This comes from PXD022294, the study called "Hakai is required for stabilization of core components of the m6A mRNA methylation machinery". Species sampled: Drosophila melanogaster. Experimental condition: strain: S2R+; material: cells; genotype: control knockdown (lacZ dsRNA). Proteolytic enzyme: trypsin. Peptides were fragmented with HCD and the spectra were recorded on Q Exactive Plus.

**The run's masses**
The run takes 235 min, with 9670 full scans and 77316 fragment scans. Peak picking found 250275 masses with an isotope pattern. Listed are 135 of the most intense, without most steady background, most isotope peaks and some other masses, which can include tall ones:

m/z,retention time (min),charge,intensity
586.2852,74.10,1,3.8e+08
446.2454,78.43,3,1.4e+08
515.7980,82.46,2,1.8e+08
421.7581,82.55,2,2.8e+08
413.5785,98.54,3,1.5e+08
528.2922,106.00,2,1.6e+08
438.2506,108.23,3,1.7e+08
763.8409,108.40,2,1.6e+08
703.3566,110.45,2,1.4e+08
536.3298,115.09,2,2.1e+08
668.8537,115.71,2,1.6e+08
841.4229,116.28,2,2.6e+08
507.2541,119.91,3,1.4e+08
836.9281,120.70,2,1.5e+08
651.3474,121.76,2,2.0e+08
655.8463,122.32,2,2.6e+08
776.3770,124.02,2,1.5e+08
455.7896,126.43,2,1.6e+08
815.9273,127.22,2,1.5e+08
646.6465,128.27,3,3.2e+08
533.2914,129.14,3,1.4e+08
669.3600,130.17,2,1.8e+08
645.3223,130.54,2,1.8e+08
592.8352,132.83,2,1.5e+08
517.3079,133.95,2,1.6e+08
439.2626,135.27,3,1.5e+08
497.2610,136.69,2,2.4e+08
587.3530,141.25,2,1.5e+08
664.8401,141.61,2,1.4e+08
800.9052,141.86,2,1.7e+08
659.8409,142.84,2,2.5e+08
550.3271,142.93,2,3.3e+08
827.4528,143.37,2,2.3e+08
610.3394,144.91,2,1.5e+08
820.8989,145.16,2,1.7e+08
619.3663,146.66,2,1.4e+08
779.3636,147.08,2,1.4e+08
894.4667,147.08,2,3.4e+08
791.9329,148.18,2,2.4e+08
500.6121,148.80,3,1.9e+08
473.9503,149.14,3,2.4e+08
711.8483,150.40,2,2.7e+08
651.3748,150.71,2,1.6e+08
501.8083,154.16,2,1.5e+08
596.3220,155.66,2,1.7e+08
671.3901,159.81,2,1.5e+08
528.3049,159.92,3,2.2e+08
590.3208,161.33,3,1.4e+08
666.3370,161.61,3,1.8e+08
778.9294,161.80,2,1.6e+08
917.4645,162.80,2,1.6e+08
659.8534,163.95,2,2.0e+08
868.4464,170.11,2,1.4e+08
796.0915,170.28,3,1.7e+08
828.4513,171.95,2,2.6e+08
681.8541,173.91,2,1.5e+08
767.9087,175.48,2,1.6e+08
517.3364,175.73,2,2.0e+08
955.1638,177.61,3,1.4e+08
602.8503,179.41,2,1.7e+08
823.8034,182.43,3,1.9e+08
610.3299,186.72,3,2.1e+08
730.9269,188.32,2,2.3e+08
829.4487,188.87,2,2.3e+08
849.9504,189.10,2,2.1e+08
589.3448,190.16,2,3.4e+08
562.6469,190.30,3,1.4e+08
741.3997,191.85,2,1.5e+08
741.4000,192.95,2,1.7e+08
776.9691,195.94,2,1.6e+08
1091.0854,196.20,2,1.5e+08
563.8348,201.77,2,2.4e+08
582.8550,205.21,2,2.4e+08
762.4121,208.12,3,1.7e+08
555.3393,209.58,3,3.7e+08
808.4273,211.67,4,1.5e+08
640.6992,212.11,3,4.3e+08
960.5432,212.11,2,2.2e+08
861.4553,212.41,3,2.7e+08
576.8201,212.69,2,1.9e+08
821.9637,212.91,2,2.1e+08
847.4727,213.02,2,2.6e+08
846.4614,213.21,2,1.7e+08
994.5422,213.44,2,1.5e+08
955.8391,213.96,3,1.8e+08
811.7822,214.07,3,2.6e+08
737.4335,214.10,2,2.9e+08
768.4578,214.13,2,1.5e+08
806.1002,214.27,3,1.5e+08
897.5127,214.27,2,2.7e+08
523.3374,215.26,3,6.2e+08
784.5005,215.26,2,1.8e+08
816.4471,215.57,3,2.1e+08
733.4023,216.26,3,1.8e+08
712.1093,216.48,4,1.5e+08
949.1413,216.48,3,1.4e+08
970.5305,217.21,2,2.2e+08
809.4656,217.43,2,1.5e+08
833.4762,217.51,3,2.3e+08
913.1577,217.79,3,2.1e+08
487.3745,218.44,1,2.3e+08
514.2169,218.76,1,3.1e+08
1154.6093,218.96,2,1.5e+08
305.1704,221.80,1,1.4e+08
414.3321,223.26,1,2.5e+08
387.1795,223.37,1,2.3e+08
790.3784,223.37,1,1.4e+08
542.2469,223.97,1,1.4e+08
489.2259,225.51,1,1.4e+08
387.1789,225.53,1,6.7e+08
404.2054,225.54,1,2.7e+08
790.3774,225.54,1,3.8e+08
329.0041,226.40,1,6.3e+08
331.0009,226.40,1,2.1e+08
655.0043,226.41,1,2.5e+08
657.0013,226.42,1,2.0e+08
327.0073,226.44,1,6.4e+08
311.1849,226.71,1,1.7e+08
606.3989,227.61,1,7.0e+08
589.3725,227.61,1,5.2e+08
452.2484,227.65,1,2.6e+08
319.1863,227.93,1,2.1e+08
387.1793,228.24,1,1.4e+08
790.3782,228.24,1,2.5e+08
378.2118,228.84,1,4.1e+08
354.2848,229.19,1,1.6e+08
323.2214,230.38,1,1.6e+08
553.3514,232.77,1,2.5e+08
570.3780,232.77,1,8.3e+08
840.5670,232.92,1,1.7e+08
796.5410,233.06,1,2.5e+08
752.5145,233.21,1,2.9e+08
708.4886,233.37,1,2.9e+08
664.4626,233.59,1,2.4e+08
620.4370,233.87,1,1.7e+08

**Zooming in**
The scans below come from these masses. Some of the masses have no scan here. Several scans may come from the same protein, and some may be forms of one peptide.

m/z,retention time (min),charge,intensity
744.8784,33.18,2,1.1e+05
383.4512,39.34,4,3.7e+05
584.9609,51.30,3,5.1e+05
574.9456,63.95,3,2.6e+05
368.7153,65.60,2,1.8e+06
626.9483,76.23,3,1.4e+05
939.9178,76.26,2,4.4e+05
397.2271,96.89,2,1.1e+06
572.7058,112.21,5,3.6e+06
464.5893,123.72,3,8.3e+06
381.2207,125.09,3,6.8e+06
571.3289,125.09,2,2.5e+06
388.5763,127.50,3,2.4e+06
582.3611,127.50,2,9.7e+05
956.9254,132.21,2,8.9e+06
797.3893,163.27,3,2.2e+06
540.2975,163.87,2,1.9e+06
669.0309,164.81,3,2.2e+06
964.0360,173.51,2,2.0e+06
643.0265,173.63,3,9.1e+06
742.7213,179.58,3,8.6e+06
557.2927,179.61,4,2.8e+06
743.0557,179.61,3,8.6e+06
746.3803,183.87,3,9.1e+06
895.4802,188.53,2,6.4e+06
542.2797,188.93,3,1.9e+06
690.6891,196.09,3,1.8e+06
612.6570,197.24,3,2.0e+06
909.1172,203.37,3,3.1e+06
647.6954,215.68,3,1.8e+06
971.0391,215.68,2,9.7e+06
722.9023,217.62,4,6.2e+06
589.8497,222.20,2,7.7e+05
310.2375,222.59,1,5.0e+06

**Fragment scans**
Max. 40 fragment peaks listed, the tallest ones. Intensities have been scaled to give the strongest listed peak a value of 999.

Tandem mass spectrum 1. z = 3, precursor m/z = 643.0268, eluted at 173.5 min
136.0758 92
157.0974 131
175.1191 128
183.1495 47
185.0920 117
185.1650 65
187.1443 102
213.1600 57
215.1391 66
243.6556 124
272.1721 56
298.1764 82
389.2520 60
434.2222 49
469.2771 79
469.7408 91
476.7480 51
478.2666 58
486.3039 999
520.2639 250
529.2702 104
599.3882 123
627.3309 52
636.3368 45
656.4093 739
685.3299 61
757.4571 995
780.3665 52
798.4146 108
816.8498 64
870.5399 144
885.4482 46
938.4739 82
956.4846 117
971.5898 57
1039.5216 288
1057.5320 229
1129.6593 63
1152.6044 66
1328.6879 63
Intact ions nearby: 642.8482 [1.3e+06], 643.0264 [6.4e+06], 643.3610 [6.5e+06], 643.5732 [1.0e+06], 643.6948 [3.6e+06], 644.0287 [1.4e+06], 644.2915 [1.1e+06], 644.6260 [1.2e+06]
Peptide matches:
1. SPIYSHLSATITGLPTIR	very high
Source protein: Multidrug resistance protein 4 (Mrp4, Q9VGM1)
Ions assigned: y4 486.3039 | y7 757.4571 | y6 656.4093 | b10-H2O 1039.5216 | b10-H2O 2+ 520.2639 | b10 1057.5320 | y8 870.5399 | a2 157.0974 | y1 175.1191 | y4 2+ 243.6556 | y5 599.3882 | b9 956.4846 | b2 185.0920 | b7 798.4146 | b10 2+ 529.2702 | int(TI-CO) 187.1443 | imm Y 136.0758 | b9-H2O 2+ 469.7408 | b9-H2O 938.4739 | b3 298.1764 | y4-NH3 469.2771 | b11-H2O 1152.6044 | int(TI) 215.1391 | y11 1129.6593 | b13 1328.6879 | b6 685.3299 | y3 389.2520 | y9 971.5898 | b12-H2O 2+ 627.3309 | b8-H2O 2+ 434.2222 | b8 885.4482 | b12 2+ 636.3368

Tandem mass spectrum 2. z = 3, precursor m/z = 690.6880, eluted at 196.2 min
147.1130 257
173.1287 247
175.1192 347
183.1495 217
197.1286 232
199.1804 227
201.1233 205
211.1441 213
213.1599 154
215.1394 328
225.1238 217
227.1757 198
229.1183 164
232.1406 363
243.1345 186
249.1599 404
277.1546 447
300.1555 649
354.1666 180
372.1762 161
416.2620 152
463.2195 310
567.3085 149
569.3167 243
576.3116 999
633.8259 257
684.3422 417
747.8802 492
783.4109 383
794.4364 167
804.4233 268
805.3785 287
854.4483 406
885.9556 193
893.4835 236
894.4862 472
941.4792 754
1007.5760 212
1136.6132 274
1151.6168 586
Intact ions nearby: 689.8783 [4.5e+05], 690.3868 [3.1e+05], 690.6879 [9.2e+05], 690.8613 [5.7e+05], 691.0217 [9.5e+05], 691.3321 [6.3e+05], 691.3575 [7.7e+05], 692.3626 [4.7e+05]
Peptide matches:
1. ADIYLLDDPLSAVDTHVGR	very high
Source protein: Multidrug resistance protein 4 (Mrp4, Q9VGM1)
Ions assigned: y9 941.4792 | b3 300.1555 | y11 1151.6168 | y14 2+ 747.8802 | int(IY) 277.1546 | y6 684.3422 | y8 854.4483 | int(IY-CO) 249.1599 | y7 783.4109 | y2 232.1406 | y1 175.1192 | b4 463.2195 | y12 2+ 633.8259 | int(LS-CO) 173.1287 | y5 569.3167 | int(LL-CO) 199.1804 | int(PL-CO) 183.1495 | int(PL) 211.1441 | int(LS) 201.1233 | int(LL) 227.1757 | y16 2+ 885.9556 | int(DI) 229.1183 | y11-H2O 2+ 567.3085

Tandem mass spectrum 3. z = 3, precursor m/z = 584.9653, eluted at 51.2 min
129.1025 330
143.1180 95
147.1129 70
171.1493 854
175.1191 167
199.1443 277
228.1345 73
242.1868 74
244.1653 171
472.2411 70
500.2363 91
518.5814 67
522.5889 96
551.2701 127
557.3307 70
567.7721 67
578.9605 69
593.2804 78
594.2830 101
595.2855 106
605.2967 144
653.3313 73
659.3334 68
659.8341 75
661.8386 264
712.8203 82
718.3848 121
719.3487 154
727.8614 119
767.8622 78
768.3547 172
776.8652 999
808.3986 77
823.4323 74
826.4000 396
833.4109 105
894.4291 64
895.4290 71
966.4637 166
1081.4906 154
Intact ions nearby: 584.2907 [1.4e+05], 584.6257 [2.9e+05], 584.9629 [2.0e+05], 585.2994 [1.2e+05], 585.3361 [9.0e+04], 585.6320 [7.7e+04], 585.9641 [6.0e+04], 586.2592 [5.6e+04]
Peptide matches:
1. AVQHAIYHDGSSGGVVR	high
Source protein: Proteasome subunit beta (Prosbeta1, Q95SA6)
Ions assigned: y1 175.1191 | y14-NH3 2+ 719.3487 | y8 718.3848 | y14 2+ 727.8614 | y9 833.4109 | a2 143.1180 | y13 2+ isotope 659.8341 | prec-H2O 3+ 578.9605 | y13 2+ 659.3334

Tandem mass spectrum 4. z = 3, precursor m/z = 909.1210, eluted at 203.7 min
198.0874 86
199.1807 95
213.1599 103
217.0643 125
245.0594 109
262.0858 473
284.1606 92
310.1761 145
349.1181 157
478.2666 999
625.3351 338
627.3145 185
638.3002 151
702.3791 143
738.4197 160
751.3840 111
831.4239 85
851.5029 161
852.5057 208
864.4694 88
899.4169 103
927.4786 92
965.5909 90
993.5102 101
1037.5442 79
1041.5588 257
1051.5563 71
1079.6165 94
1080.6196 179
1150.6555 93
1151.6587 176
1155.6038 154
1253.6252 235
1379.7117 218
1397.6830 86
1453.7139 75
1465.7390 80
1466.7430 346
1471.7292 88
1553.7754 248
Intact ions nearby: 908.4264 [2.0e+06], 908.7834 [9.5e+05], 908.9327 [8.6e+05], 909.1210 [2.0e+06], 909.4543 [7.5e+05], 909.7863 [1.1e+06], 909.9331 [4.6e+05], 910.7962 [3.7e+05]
Peptide matches:
1. VLVM[+15.9949]DAGHLVEFGSPYELLTSSESK at M+1	high
Source protein: Multidrug resistance protein 4 (Mrp4, Q9VGM1)
Ions assigned: y11 1253.6252 | y11 2+ 627.3145 | y6 638.3002 | y7 751.3840 | b2 213.1599 | y9 993.5102 | b14 1471.7292 | y8 864.4694 | y13 1397.6830 | b14-H2O 1453.7139 | b10 1051.5563

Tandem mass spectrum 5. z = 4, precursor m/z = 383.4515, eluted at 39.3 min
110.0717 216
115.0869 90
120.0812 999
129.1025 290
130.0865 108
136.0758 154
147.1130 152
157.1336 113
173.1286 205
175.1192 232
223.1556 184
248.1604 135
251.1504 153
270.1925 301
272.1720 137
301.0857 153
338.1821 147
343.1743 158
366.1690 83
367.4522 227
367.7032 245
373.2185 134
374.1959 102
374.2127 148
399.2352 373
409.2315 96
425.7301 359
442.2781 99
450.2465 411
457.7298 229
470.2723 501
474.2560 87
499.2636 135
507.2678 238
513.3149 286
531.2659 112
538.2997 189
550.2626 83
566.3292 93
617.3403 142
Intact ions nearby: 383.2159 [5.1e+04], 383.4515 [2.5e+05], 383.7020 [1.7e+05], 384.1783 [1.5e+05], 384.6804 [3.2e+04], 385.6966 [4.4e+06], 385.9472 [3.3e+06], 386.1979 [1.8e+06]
Peptide matches:
1. RLEAFM[+15.9949]HRPETK	very high
Source protein: Multidrug resistance protein 4 (Mrp4, Q9VGM1)
Ions assigned: imm F 120.0812 | b4 470.2723 | b3 399.2352 | y7-CH4SO 2+ 425.7301 | b2 270.1925 | y1-H2O 129.1025 | prec-CH4SO 4+ isotope 367.7032 | y7 2+ 457.7298 | prec-CH4SO 4+ 367.4522 | imm H 110.0717 | y1 147.1130 | b5 617.3403 | y2 248.1604 | y8-CH4SO 2+ 499.2636 | y8 2+ 531.2659 | y1-NH3 130.0865 | a4 442.2781 | y4 474.2560

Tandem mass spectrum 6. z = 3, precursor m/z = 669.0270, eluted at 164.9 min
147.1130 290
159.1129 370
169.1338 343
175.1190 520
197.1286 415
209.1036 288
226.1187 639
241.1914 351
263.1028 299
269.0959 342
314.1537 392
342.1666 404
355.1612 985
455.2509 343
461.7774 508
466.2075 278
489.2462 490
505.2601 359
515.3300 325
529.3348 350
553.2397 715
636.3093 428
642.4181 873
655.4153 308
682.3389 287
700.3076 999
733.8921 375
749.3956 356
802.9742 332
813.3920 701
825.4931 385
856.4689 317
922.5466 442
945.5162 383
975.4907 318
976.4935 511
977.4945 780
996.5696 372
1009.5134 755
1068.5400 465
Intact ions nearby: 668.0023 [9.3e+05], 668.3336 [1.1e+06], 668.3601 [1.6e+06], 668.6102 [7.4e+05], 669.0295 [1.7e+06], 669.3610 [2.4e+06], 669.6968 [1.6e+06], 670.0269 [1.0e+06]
Peptide matches:
1. SKISIIPQEPVLFSGSM[+15.9949]R	high
Source protein: Multidrug resistance protein 4 (Mrp4, Q9VGM1)
Ions assigned: y6 700.3076 | int(PQE) 355.1612 | b6 642.4181 | y9 1009.5134 | y5 553.2397 | y7 813.3920 | y1 175.1190 | y6-CH4SO 636.3093 | y9-CH4SO 945.5162 | b9 996.5696 | y9 2+ 505.2601 | y7-CH4SO 749.3956 | b5 529.3348 | y12 2+ 682.3389 | y4 466.2075

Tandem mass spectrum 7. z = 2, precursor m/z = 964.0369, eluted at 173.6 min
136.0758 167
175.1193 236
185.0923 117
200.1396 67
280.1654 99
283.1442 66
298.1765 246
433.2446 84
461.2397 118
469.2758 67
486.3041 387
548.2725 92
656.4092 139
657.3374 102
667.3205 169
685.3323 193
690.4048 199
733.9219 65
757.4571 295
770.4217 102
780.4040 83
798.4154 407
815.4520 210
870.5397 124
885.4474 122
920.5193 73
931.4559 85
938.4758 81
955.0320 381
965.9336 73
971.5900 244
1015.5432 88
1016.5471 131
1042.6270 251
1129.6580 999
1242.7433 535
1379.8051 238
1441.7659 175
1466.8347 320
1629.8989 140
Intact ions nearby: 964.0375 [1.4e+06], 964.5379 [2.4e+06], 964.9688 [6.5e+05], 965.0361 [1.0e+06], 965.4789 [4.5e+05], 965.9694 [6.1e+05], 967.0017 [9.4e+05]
Same neutral mass as scan 1, at another charge and at about the same time. Recurring here: scan 1's b8, y1, y4, y6, y7, y8, y9 and y11.
Peptide matches:
1. SPIYSHLSATITGLPTIR	very high
Source protein: Multidrug resistance protein 4 (Mrp4, Q9VGM1)
Ions assigned: y11 1129.6580 | y12 1242.7433 | b7 798.4154 | y4 486.3041 | prec-H2O 2+ 955.0320 | y14 1466.8347 | y7 757.4571 | y10 1042.6270 | b3 298.1765 | y9 971.5900 | y13 1379.8051 | y1 175.1193 | y15 2+ 815.4520 | y13 2+ 690.4048 | b6 685.3323 | b14 1441.7659 | b6-H2O 667.3205 | imm Y 136.0758 | y15 1629.8989 | y6 656.4092 | y8 870.5397 | b8 885.4474 | b4 461.2397 | b2 185.0923 | a6 657.3374 | a7 770.4217 | b3-H2O 280.1654 | b5 548.2725 | a4 433.2446 | b7-H2O 780.4040 | b9-H2O 938.4758 | y17 2+ 920.5193 | y4-NH3 469.2758 | y14 2+ 733.9219

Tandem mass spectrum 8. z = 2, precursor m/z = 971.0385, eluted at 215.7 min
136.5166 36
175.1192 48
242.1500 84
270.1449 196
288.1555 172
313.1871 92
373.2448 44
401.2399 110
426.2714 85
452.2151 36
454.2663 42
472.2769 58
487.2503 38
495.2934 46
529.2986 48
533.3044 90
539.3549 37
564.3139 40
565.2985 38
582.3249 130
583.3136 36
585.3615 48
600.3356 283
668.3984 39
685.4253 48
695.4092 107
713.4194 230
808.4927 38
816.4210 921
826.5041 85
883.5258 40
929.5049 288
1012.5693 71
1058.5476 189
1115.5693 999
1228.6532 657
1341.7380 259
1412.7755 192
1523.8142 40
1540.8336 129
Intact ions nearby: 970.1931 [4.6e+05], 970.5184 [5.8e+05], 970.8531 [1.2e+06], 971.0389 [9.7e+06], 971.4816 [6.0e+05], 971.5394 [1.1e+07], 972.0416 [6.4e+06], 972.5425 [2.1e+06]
Peptide matches:
1. SSLIQAILGELPGESGTLR	very high
Source protein: Multidrug resistance protein 4 (Mrp4, Q9VGM1)
Ions assigned: y11 1115.5693 | y8 816.4210 | y12 1228.6532 | y9 929.5049 | b6 600.3356 | y13 1341.7380 | b7 713.4194 | b3-H2O 270.1449 | y14 1412.7755 | y10 1058.5476 | b3 288.1555 | b6-H2O 582.3249 | y15 1540.8336 | b4 401.2399 | b7-H2O 695.4092 | int(IQA) 313.1871 | y5 533.3044 | int(LIQA) 426.2714 | b8 826.5041 | int(IQ) 242.1500 | b10 1012.5693 | y1 175.1192 | a7 685.4253 | b5 529.2986 | a4 373.2448 | y15-NH3 1523.8142 | b9 883.5258 | b8-H2O 808.4927 | b6-NH3 583.3136

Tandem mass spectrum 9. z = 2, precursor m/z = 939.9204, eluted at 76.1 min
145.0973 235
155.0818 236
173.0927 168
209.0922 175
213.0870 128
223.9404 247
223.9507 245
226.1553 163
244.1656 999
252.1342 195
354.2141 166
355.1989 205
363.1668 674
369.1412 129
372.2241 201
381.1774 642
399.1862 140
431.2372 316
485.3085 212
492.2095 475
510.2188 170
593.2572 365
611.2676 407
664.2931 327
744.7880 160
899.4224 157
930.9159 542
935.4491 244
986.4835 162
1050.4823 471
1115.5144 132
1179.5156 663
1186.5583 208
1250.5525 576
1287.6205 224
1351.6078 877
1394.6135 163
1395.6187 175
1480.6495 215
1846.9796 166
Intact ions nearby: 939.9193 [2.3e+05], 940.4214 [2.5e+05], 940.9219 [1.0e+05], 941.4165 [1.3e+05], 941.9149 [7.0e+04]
Peptide matches:
1. EPATETAEDTSM[+15.9949]DIQPK	very high
Source protein: Isoform J of Inositol hexakisphosphate and diphosphoinositol-pentakisphosphate kinase (l(1)G0196, Q9VR59-5)
Ions assigned: y2 244.1656 | y12 1351.6078 | y10 1179.5156 | b4-H2O 381.1774 | y11 1250.5525 | prec-H2O 2+ 930.9159 | y9 1050.4823 | b6-H2O 611.2676 | y8 935.4491 | int(AT-H2O) 155.0818 | int(AT-CO) 145.0973 | y13 1480.6495 | y4 485.3085 | y11-CH4SO 1186.5583 | y3-NH3 355.1989 | y3 372.2241 | b2-H2O 209.0922 | b5-H2O 510.2188 | int(AT) 173.0927 | y3-H2O 354.2141 | y2-H2O 226.1553 | y9-CH4SO 986.4835 | b4 399.1862 | y10-CH4SO 1115.5144

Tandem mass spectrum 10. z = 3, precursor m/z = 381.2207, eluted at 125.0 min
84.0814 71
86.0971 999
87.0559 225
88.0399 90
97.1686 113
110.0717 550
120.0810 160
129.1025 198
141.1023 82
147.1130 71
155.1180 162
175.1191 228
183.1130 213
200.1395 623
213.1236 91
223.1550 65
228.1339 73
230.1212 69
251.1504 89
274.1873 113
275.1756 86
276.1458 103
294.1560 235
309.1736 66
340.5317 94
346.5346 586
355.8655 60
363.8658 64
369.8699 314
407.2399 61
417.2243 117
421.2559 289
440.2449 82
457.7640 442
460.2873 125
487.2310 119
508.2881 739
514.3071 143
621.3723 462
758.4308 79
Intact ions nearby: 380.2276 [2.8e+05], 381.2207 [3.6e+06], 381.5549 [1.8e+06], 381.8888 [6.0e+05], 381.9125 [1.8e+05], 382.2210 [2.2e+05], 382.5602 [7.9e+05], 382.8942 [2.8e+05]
Peptide matches:
1. NLRHLTM[+15.9949]IK	very high
Source protein: Uncharacterized protein, isoform C (Dmel\CG15412, M9PED9)
Ions assigned: imm L/I 86.0971 | y4 508.2881 | a2 200.1395 | imm H 110.0717 | y5 621.3723 | y7 2+ 457.7640 | a1 87.0559 | y1-H2O 129.1025 | y8 2+ 514.3071 | int(HL) 251.1504 | y6 758.4308 | b2 228.1339 | imm K-NH3 84.0814 | y1 147.1130 | b5-NH3 2+ 309.1736 | int(HL-CO) 223.1550 | y3 407.2399

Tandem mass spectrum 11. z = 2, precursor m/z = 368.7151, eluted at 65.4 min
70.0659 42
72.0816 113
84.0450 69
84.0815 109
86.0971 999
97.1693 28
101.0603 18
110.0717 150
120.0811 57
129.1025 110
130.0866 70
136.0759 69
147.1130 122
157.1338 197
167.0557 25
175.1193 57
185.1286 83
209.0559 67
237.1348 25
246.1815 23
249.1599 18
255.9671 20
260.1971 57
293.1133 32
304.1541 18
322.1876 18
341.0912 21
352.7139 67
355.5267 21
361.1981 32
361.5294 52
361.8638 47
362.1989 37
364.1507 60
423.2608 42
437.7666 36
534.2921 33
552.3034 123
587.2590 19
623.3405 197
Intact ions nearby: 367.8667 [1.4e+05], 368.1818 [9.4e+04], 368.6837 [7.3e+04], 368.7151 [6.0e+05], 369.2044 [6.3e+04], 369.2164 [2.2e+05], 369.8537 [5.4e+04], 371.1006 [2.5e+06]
Peptide matches: no confident match

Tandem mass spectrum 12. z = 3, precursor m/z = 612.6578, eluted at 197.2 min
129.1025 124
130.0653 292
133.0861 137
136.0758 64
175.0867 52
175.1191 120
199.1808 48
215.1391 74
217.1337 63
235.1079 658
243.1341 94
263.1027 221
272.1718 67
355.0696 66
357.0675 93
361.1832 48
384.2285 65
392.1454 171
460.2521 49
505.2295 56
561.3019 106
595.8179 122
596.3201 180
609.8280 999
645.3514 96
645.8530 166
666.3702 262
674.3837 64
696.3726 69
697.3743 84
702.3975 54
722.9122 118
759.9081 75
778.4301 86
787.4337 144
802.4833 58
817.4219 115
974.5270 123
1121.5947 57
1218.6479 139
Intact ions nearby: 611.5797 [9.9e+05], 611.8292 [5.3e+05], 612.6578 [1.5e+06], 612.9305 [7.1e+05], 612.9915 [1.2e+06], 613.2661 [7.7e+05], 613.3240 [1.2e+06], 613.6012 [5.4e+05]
Peptide matches:
1. DFELLPFGDKTIVGER	very high
Source protein: Multidrug resistance protein 4 (Mrp4, Q9VGM1)
Ions assigned: y11 2+ 609.8280 | a2 235.1079 | y12 2+ 666.3702 | b2 263.1027 | b3 392.1454 | y14 2+ 787.4337 | y11 1218.6479 | y9 974.5270 | y1 175.1191 | y13 2+ 722.9122 | y10 2+ 561.3019 | int(EL) 243.1341 | y14-H2O 2+ 778.4301 | int(TI) 215.1391 | y6 674.3837 | y7 802.4833 | y10 1121.5947 | b4 505.2295 | y4 460.2521 | y3 361.1832

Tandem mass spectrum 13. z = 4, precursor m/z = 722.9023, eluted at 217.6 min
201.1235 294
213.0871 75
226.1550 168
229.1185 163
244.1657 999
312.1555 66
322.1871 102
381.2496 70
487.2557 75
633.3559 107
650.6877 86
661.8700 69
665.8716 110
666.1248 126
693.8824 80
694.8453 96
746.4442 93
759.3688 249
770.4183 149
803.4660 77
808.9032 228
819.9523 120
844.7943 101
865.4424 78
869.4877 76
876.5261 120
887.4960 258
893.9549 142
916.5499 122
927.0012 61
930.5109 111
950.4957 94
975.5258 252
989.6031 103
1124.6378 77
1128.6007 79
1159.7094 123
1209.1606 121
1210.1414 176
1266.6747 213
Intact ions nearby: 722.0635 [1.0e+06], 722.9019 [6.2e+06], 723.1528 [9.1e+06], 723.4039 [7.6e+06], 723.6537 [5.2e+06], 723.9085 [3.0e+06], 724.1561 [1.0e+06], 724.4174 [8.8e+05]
Peptide matches: unassigned

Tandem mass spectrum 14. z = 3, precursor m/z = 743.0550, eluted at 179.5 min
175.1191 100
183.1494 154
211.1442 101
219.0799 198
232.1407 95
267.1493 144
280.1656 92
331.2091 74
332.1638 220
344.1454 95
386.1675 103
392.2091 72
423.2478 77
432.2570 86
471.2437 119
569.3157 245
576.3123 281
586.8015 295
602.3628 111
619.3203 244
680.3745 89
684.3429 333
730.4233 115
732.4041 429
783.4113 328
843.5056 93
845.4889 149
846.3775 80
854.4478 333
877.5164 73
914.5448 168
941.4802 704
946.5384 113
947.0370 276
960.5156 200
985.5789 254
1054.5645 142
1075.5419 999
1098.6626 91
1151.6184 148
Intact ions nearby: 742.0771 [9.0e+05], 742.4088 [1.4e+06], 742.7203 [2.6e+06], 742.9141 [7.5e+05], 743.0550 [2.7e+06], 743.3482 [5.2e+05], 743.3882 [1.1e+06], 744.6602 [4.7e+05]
Peptide matches:
1. RADIYLLDDPLSAVDTHVGR at M+1	very high
Source protein: Multidrug resistance protein 4 (Mrp4, Q9VGM1)
Ions assigned: b9 1075.5419 | y9 941.4802 | b6 732.4041 | y6 684.3429 | y8 854.4478 | y7 783.4113 | b10 2+ 586.8015 | y11 2+ 576.3123 | y5 569.3157 | b5 619.3203 | b8 960.5156 | int(PL-CO) 183.1494 | b7 845.4889 | y11 1151.6184 | y10 1054.5645 | y9 2+ 471.2437 | int(PL) 211.1442 | y1 175.1191 | y2 232.1407 | int(LDD) 344.1454 | b7 2+ 423.2478 | y3 331.2091 | y7 2+ 392.2091

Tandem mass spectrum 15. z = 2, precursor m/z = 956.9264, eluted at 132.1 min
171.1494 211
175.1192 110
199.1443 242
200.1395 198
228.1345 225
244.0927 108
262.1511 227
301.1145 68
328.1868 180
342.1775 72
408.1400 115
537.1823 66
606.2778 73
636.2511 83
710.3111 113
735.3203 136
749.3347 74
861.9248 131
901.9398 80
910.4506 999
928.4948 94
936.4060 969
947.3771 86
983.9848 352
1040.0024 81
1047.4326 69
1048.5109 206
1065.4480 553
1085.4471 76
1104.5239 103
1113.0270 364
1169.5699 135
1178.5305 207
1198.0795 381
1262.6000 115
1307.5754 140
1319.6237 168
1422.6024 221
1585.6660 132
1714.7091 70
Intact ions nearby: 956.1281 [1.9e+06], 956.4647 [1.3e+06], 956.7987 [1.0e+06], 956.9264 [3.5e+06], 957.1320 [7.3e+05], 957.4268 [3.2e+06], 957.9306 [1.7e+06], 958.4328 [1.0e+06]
Peptide matches:
1. VVEYDEIEPEGEFDSR	very high
Source protein: Multidrug resistance protein 4 (Mrp4, Q9VGM1)
Ions assigned: y8 936.4060 | y9 1065.4480 | b2 199.1443 | y2 262.1511 | y12 1422.6024 | a2 171.1494 | y10 1178.5305 | b3 328.1868 | y11 1307.5754 | b6 735.3203 | y13 1585.6660 | int(EYD) 408.1400 | y6 710.3111 | y1 175.1192 | b5 606.2778 | y14 1714.7091 | y9-H2O 1047.4326 | int(EYDE) 537.1823

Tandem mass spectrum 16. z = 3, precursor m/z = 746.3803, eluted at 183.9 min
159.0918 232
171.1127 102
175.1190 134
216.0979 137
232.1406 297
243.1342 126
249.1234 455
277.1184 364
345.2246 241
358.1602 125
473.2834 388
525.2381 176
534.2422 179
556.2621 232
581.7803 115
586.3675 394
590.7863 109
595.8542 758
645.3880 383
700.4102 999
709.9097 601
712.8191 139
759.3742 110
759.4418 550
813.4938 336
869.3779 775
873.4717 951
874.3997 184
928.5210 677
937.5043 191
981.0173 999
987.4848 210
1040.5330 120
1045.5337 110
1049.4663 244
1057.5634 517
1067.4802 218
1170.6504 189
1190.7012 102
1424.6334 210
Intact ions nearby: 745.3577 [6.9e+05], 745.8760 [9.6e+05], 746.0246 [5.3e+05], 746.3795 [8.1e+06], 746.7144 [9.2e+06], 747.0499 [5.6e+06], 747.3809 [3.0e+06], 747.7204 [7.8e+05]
Peptide matches:
1. WESHSLEPTLEDINLQLGR	very high
Source protein: Multidrug resistance protein 4 (Mrp4, Q9VGM1)
Ions assigned: y6 700.4102 | b7 869.3779 | y8 928.5210 | y9 1057.5634 | y5 586.3675 | y4 473.2834 | y7 813.4938 | y2 232.1406 | b9-H2O 1049.4663 | y3 345.2246 | imm W 159.0918 | int(PTLED) 556.2621 | b9 1067.4802 | b12 1424.6334 | y10 1170.6504 | b9 2+ 534.2422 | b9-H2O 2+ 525.2381 | b12 2+ 712.8191 | y1 175.1190 | int(LE) 243.1342 | int(LED) 358.1602 | y9-NH3 1040.5330 | b10-H2O 2+ 581.7803 | b10 2+ 590.7863 | int(LG) 171.1127

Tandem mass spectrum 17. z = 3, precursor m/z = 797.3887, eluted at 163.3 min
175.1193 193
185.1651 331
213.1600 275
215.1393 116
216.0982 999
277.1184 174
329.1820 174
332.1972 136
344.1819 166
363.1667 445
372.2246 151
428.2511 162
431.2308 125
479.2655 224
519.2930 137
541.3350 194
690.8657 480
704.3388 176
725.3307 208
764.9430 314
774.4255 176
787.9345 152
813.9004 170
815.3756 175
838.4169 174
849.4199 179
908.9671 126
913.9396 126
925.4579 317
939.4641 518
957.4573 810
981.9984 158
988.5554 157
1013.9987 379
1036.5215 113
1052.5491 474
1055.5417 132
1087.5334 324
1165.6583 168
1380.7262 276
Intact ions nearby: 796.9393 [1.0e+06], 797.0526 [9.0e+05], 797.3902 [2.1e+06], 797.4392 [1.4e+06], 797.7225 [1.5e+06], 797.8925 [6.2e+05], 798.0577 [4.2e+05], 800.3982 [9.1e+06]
Peptide matches: unknown

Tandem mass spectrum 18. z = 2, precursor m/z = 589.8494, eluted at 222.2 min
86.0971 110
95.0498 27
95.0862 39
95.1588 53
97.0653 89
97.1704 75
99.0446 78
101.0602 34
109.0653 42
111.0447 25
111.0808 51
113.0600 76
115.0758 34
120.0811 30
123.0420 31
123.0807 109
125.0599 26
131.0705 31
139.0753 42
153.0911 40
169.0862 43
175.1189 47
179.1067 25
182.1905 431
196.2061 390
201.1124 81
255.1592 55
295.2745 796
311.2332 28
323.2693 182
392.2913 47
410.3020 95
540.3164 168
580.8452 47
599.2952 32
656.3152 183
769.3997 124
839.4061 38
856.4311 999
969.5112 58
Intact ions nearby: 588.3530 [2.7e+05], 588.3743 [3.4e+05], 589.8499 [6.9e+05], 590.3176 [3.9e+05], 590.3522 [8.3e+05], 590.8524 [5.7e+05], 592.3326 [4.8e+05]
Peptide matches: unknown

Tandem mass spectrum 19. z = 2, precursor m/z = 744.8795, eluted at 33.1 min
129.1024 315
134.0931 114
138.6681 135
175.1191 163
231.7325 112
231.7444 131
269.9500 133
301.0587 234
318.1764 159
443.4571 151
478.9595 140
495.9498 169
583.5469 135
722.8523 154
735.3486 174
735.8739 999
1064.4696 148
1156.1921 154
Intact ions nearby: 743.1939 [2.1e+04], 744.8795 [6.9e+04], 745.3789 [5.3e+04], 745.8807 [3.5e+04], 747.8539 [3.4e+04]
Peptide matches: unassigned

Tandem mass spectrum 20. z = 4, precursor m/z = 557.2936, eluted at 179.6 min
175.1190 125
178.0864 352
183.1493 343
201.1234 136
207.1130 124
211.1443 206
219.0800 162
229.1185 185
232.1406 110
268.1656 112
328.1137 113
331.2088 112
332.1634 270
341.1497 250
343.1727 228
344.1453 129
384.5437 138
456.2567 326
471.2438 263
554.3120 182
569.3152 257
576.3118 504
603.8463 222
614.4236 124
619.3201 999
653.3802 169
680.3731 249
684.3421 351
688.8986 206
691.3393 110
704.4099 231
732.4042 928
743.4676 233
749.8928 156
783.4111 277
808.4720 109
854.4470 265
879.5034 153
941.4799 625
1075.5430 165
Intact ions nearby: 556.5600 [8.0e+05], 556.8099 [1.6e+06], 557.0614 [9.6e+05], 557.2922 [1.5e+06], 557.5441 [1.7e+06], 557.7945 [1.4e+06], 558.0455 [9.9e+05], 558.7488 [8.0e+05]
Against scan 2, the neutral mass is about 156.10 Da heavier. Recurring here: scan 2's y1, y2, y5, y6, y7, y8 and y9. Moved by the same mass: scan 2's b3 to 456.2567 (b4 here), b4 to 619.3201 (b5 here).
Peptide matches:
1. RADIYLLDDPLSAVDTHVGR	very high
Source protein: Multidrug resistance protein 4 (Mrp4, Q9VGM1)
Ions assigned: b5 619.3201 | b6 732.4042 | y9 941.4799 | y11 2+ 576.3118 | y6 684.3421 | int(PL-CO) 183.1493 | b4 456.2567 | y7 783.4111 | y8 854.4470 | y9 2+ 471.2438 | y5 569.3152 | a6 704.4099 | b3 343.1727 | int(PL) 211.1443 | int(DI) 229.1185 | b9 1075.5430 | y11 3+ 384.5437 | int(LS) 201.1234 | int(LDD) 344.1453 | y1 175.1190 | int(DDP) 328.1137 | y3 331.2088 | y13 2+ 691.3393 | y2 232.1406
Apparently also in the isolation window: M[+15.9949]ALPIASFAVVEVAKPHLGEK, charge 4, m/z 556.56; its peaks: b2 219.0800 | b3 332.1634 | y6 680.3731 | y7 808.4720 | y8 879.5034

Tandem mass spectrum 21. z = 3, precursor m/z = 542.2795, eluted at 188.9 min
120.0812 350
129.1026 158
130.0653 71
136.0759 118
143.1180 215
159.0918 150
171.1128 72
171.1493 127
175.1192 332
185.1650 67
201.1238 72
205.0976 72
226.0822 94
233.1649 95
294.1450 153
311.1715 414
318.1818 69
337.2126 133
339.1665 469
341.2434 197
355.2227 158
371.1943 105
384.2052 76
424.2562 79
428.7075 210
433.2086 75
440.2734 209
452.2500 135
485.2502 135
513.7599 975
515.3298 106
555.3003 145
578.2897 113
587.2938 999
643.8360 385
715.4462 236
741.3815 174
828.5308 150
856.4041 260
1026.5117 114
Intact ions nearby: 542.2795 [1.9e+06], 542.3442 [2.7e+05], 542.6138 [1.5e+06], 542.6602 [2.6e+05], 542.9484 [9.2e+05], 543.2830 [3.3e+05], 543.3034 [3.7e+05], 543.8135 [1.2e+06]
Peptide matches:
1. [-17.0265]-QNILFGLDWDKHR	very high
Source protein: Multidrug resistance protein 4 (Mrp4, Q9VGM1)
Ions assigned: y9 2+ 587.2938 | y8 2+ 513.7599 | b3 339.1665 | a3 311.1715 | y10 2+ 643.8360 | imm F 120.0812 | y1 175.1192 | y6 856.4041 | int(GL-CO) 143.1180 | y6 2+ 428.7075 | y3 440.2734 | y5 741.3815 | imm W 159.0918 | y4 555.3003 | b4 452.2500 | y7 2+ 485.2502 | y8 1026.5117 | y9-H2O 2+ 578.2897 | y5 2+ 371.1943 | b2 226.0822 | a4 424.2562 | int(FGLD) 433.2086 | int(GL) 171.1128 | int(FG) 205.0976 | int(LFG) 318.1818

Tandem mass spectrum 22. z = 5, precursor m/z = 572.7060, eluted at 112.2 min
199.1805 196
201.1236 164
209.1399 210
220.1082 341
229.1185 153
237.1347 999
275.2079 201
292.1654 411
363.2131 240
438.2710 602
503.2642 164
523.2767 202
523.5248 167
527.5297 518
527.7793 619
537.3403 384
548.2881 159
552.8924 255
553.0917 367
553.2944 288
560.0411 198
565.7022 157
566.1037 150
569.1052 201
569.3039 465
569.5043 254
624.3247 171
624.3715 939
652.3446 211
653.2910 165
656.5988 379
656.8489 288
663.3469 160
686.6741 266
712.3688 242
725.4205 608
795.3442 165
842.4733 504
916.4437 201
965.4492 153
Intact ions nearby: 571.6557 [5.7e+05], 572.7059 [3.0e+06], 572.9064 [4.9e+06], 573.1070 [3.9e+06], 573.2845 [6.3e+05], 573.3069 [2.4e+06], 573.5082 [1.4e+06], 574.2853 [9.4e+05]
Peptide matches: unassigned

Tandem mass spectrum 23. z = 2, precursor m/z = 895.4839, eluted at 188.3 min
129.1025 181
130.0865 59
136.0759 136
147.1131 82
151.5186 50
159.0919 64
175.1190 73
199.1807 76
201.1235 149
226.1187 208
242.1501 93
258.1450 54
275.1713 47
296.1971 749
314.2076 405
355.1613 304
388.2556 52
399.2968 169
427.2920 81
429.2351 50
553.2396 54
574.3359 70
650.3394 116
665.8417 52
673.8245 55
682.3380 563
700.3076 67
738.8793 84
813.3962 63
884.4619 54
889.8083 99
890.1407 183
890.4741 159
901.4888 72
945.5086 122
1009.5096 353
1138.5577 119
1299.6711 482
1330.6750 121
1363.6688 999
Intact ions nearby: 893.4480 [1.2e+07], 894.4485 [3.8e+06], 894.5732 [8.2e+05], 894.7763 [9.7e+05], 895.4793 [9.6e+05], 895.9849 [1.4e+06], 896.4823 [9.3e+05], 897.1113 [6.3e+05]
Compared with scan 6, the neutral mass is about 215.11 Da lighter. Shared peaks include scan 6's y1, y5, y6, y7, y9 and y12 2+.
Peptide matches:
1. ISIIPQEPVLFSGSM[+15.9949]R	high
Source protein: Multidrug resistance protein 4 (Mrp4, Q9VGM1)
Ions assigned: y12 1363.6688 | b3-H2O 296.1971 | y12 2+ 682.3380 | y12-CH4SO 1299.6711 | b3 314.2076 | y9 1009.5096 | int(PQE) 355.1613 | int(PQ) 226.1187 | a4 399.2968 | b2 201.1235 | y10 1138.5577 | y12-CH4SO 2+ 650.3394 | y13 2+ 738.8793 | b4 427.2920 | y1 175.1190 | y6 700.3076 | y7 813.3962 | y12-NH3 2+ 673.8245 | y5 553.2396

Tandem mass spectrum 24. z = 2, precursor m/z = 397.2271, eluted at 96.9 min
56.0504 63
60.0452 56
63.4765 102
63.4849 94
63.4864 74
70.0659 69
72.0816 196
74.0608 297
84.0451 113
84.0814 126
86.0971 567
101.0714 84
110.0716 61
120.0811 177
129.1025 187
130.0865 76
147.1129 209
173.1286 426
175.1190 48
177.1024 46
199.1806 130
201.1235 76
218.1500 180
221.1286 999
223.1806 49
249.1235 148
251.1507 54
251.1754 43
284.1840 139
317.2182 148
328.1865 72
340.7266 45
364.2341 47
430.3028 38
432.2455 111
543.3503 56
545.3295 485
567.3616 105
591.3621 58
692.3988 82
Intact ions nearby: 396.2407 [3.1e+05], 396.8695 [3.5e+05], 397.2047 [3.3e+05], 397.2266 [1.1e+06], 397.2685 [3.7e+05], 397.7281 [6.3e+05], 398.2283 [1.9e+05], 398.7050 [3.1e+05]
Peptide matches:
1. TFLPSTK	high
Source protein: LD44720p (Dmel\CG7530, Q9VFG7)
Ions assigned: a2 221.1286 | imm L/I 86.0971 | y5 545.3295 | a1 74.0608 | y1 147.1129 | y1-H2O 129.1025 | imm F 120.0811 | b2 249.1235 | imm K-NH3 84.0814 | y4 432.2455 | y6 692.3988 | y1-NH3 130.0865 | imm P 70.0659 | imm S 60.0452

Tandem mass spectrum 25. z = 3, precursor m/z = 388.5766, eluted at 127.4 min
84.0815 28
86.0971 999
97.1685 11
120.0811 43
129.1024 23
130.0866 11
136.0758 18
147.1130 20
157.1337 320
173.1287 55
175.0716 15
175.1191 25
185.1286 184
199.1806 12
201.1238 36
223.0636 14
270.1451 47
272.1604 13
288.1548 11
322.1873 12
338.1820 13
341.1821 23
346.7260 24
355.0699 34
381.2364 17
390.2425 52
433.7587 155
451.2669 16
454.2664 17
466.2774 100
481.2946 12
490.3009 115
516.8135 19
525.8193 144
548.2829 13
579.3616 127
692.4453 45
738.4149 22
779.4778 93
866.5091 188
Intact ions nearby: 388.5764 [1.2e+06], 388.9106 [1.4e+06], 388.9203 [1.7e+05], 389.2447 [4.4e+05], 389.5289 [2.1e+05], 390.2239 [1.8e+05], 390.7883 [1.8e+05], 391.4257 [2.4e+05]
Peptide matches:
1. IALSSLIYRK	very high
Source protein: Multidrug resistance protein 4 (Mrp4, Q9VGM1)
Ions assigned: imm L/I 86.0971 | a2 157.1337 | y7 866.5091 | b2 185.1286 | y7 2+ 433.7587 | y9 2+ 525.8193 | y4 579.3616 | y8 2+ 490.3009 | y3 466.2774 | y6 779.4778 | int(LS-CO) 173.1287 | y6 2+ 390.2425 | int(LSS-H2O) 270.1451 | y5 692.4453 | int(LS) 201.1238 | imm K-NH3 84.0815 | y5 2+ 346.7260 | y1-H2O 129.1024 | y1 147.1130 | y9-H2O 2+ 516.8135 | imm Y 136.0758 | b5-H2O 454.2664 | y6-H2O 2+ 381.2364 | int(SS) 175.0716 | int(ALS) 272.1604 | y8-H2O 2+ 481.2946 | y1-NH3 130.0866 | int(LSS) 288.1548

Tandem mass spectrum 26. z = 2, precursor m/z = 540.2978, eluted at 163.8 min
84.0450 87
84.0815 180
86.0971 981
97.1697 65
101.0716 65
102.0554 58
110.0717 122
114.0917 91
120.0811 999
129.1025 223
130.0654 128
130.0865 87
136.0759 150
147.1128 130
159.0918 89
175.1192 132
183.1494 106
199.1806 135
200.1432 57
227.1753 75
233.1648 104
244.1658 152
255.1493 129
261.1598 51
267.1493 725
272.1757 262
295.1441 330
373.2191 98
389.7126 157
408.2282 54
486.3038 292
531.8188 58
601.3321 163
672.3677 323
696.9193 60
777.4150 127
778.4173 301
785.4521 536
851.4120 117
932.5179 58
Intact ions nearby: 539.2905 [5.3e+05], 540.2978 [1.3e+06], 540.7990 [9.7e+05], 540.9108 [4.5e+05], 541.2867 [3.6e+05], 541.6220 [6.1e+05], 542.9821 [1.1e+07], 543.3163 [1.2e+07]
Peptide matches:
1. FFLADLPTR	very high
Source protein: Probable RNA-binding protein CG14230 (CG14230, Q9VWD4)
Ions assigned: imm F 120.0811 | imm L/I 86.0971 | a2 267.1493 | y7 785.4521 | b2 295.1441 | y6 672.3677 | y4 486.3038 | y5 601.3321 | y1 175.1192 | int(FL-CO) 233.1648 | y3 373.2191 | y8 932.5179 | b3 408.2282 | int(FL) 261.1598

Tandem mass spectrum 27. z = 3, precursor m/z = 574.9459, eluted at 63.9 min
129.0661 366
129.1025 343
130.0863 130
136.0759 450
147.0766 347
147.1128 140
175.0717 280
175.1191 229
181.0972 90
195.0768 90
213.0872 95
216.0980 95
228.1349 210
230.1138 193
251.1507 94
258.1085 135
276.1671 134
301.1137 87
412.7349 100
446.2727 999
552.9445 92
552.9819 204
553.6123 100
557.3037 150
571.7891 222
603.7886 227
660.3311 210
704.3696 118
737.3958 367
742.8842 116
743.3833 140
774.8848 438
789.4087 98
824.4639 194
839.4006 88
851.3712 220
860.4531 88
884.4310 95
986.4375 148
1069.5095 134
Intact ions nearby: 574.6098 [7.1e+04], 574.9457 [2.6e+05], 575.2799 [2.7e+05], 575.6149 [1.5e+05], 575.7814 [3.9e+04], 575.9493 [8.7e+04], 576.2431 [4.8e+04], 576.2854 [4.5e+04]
Peptide matches:
1. SSTQLHNAM[+15.9949]YQGITR	very high
Source protein: Multidrug resistance protein 4 (Mrp4, Q9VGM1)
Ions assigned: y4 446.2727 | imm Y 136.0759 | y13 2+ 774.8848 | y6 737.3958 | a2 147.0766 | b2 175.0717 | y1 175.1191 | y10 2+ 603.7886 | y10-CH4SO 2+ 571.7891 | y11 2+ 660.3311 | int(TQ) 230.1138 | y5-NH3 557.3037 | b9 986.4375 | y13-CH4SO 2+ isotope 743.3833 | b3-H2O 258.1085 | y2 276.1671 | y9 1069.5095 | y13-CH4SO 2+ 742.8842 | prec-CH4SO 3+ 553.6123 | y7 884.4310 | int(LH) 251.1507 | b8 839.4006

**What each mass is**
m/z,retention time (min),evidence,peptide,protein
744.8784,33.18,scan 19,unlabelled,-
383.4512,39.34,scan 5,RLEAFM[+15.9949]HRPETK,Mrp4
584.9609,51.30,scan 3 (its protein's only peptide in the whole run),AVQHAIYHDGSSGGVVR,Prosbeta1 (rests on one peptide)
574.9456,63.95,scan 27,SSTQLHNAM[+15.9949]YQGITR,Mrp4
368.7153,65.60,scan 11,unlabelled,-
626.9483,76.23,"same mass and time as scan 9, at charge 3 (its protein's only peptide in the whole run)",EPATETAEDTSM[+15.9949]DIQPK,Isoform J of Inositol hexakisphosphate and diphosphoinositol-pentakisphosphate kinase (Q9VR59-5) (rests on one peptide)
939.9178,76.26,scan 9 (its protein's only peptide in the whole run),EPATETAEDTSM[+15.9949]DIQPK,Isoform J of Inositol hexakisphosphate and diphosphoinositol-pentakisphosphate kinase (Q9VR59-5) (rests on one peptide)
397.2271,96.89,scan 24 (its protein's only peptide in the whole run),TFLPSTK,LD44720p (Q9VFG7) (rests on one peptide)
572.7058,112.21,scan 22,unlabelled,-
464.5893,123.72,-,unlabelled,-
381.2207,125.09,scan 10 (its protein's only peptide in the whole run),NLRHLTM[+15.9949]IK,"Uncharacterized protein, isoform C (M9PED9) (rests on one peptide)"
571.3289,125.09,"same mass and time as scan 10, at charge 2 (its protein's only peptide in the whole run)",NLRHLTM[+15.9949]IK,"Uncharacterized protein, isoform C (M9PED9) (rests on one peptide)"
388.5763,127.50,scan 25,IALSSLIYRK,Mrp4
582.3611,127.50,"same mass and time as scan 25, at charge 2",IALSSLIYRK,Mrp4
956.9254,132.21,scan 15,VVEYDEIEPEGEFDSR,Mrp4
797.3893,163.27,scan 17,unlabelled,-
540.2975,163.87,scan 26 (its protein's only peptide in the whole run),FFLADLPTR,CG14230 (rests on one peptide)
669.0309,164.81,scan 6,SKISIIPQEPVLFSGSM[+15.9949]R,Mrp4
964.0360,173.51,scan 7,SPIYSHLSATITGLPTIR,Mrp4
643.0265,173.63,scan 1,SPIYSHLSATITGLPTIR,Mrp4
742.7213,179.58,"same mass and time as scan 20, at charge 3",RADIYLLDDPLSAVDTHVGR,Mrp4
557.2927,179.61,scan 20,RADIYLLDDPLSAVDTHVGR,Mrp4
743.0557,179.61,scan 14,RADIYLLDDPLSAVDTHVGR at M+1,Mrp4
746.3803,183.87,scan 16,WESHSLEPTLEDINLQLGR,Mrp4
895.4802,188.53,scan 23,ISIIPQEPVLFSGSM[+15.9949]R,Mrp4
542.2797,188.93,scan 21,[-17.0265]-QNILFGLDWDKHR,Mrp4
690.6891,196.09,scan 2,ADIYLLDDPLSAVDTHVGR,Mrp4
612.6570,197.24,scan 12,DFELLPFGDKTIVGER,Mrp4
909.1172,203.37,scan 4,VLVM[+15.9949]DAGHLVEFGSPYELLTSSESK at M+1,Mrp4
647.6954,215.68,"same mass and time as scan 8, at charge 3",SSLIQAILGELPGESGTLR,Mrp4
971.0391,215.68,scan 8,SSLIQAILGELPGESGTLR,Mrp4
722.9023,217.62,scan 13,unlabelled,-
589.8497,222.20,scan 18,unlabelled,-
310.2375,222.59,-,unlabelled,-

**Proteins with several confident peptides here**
- Scans 1, 2, 4, 5, 6, 7, 8, 12, 14, 15, 16, 20, 21, 23, 25 and 27: 14 peptides of Multidrug resistance protein 4 (Mrp4, Q9VGM1). These scans cover residues 162-171, 379-390, 431-449, 464-482, 503-515, 528-543, 564-583, 804-818, 909-926, 1023-1038, 1129-1146 and 1258-1282 of its 1316 residues.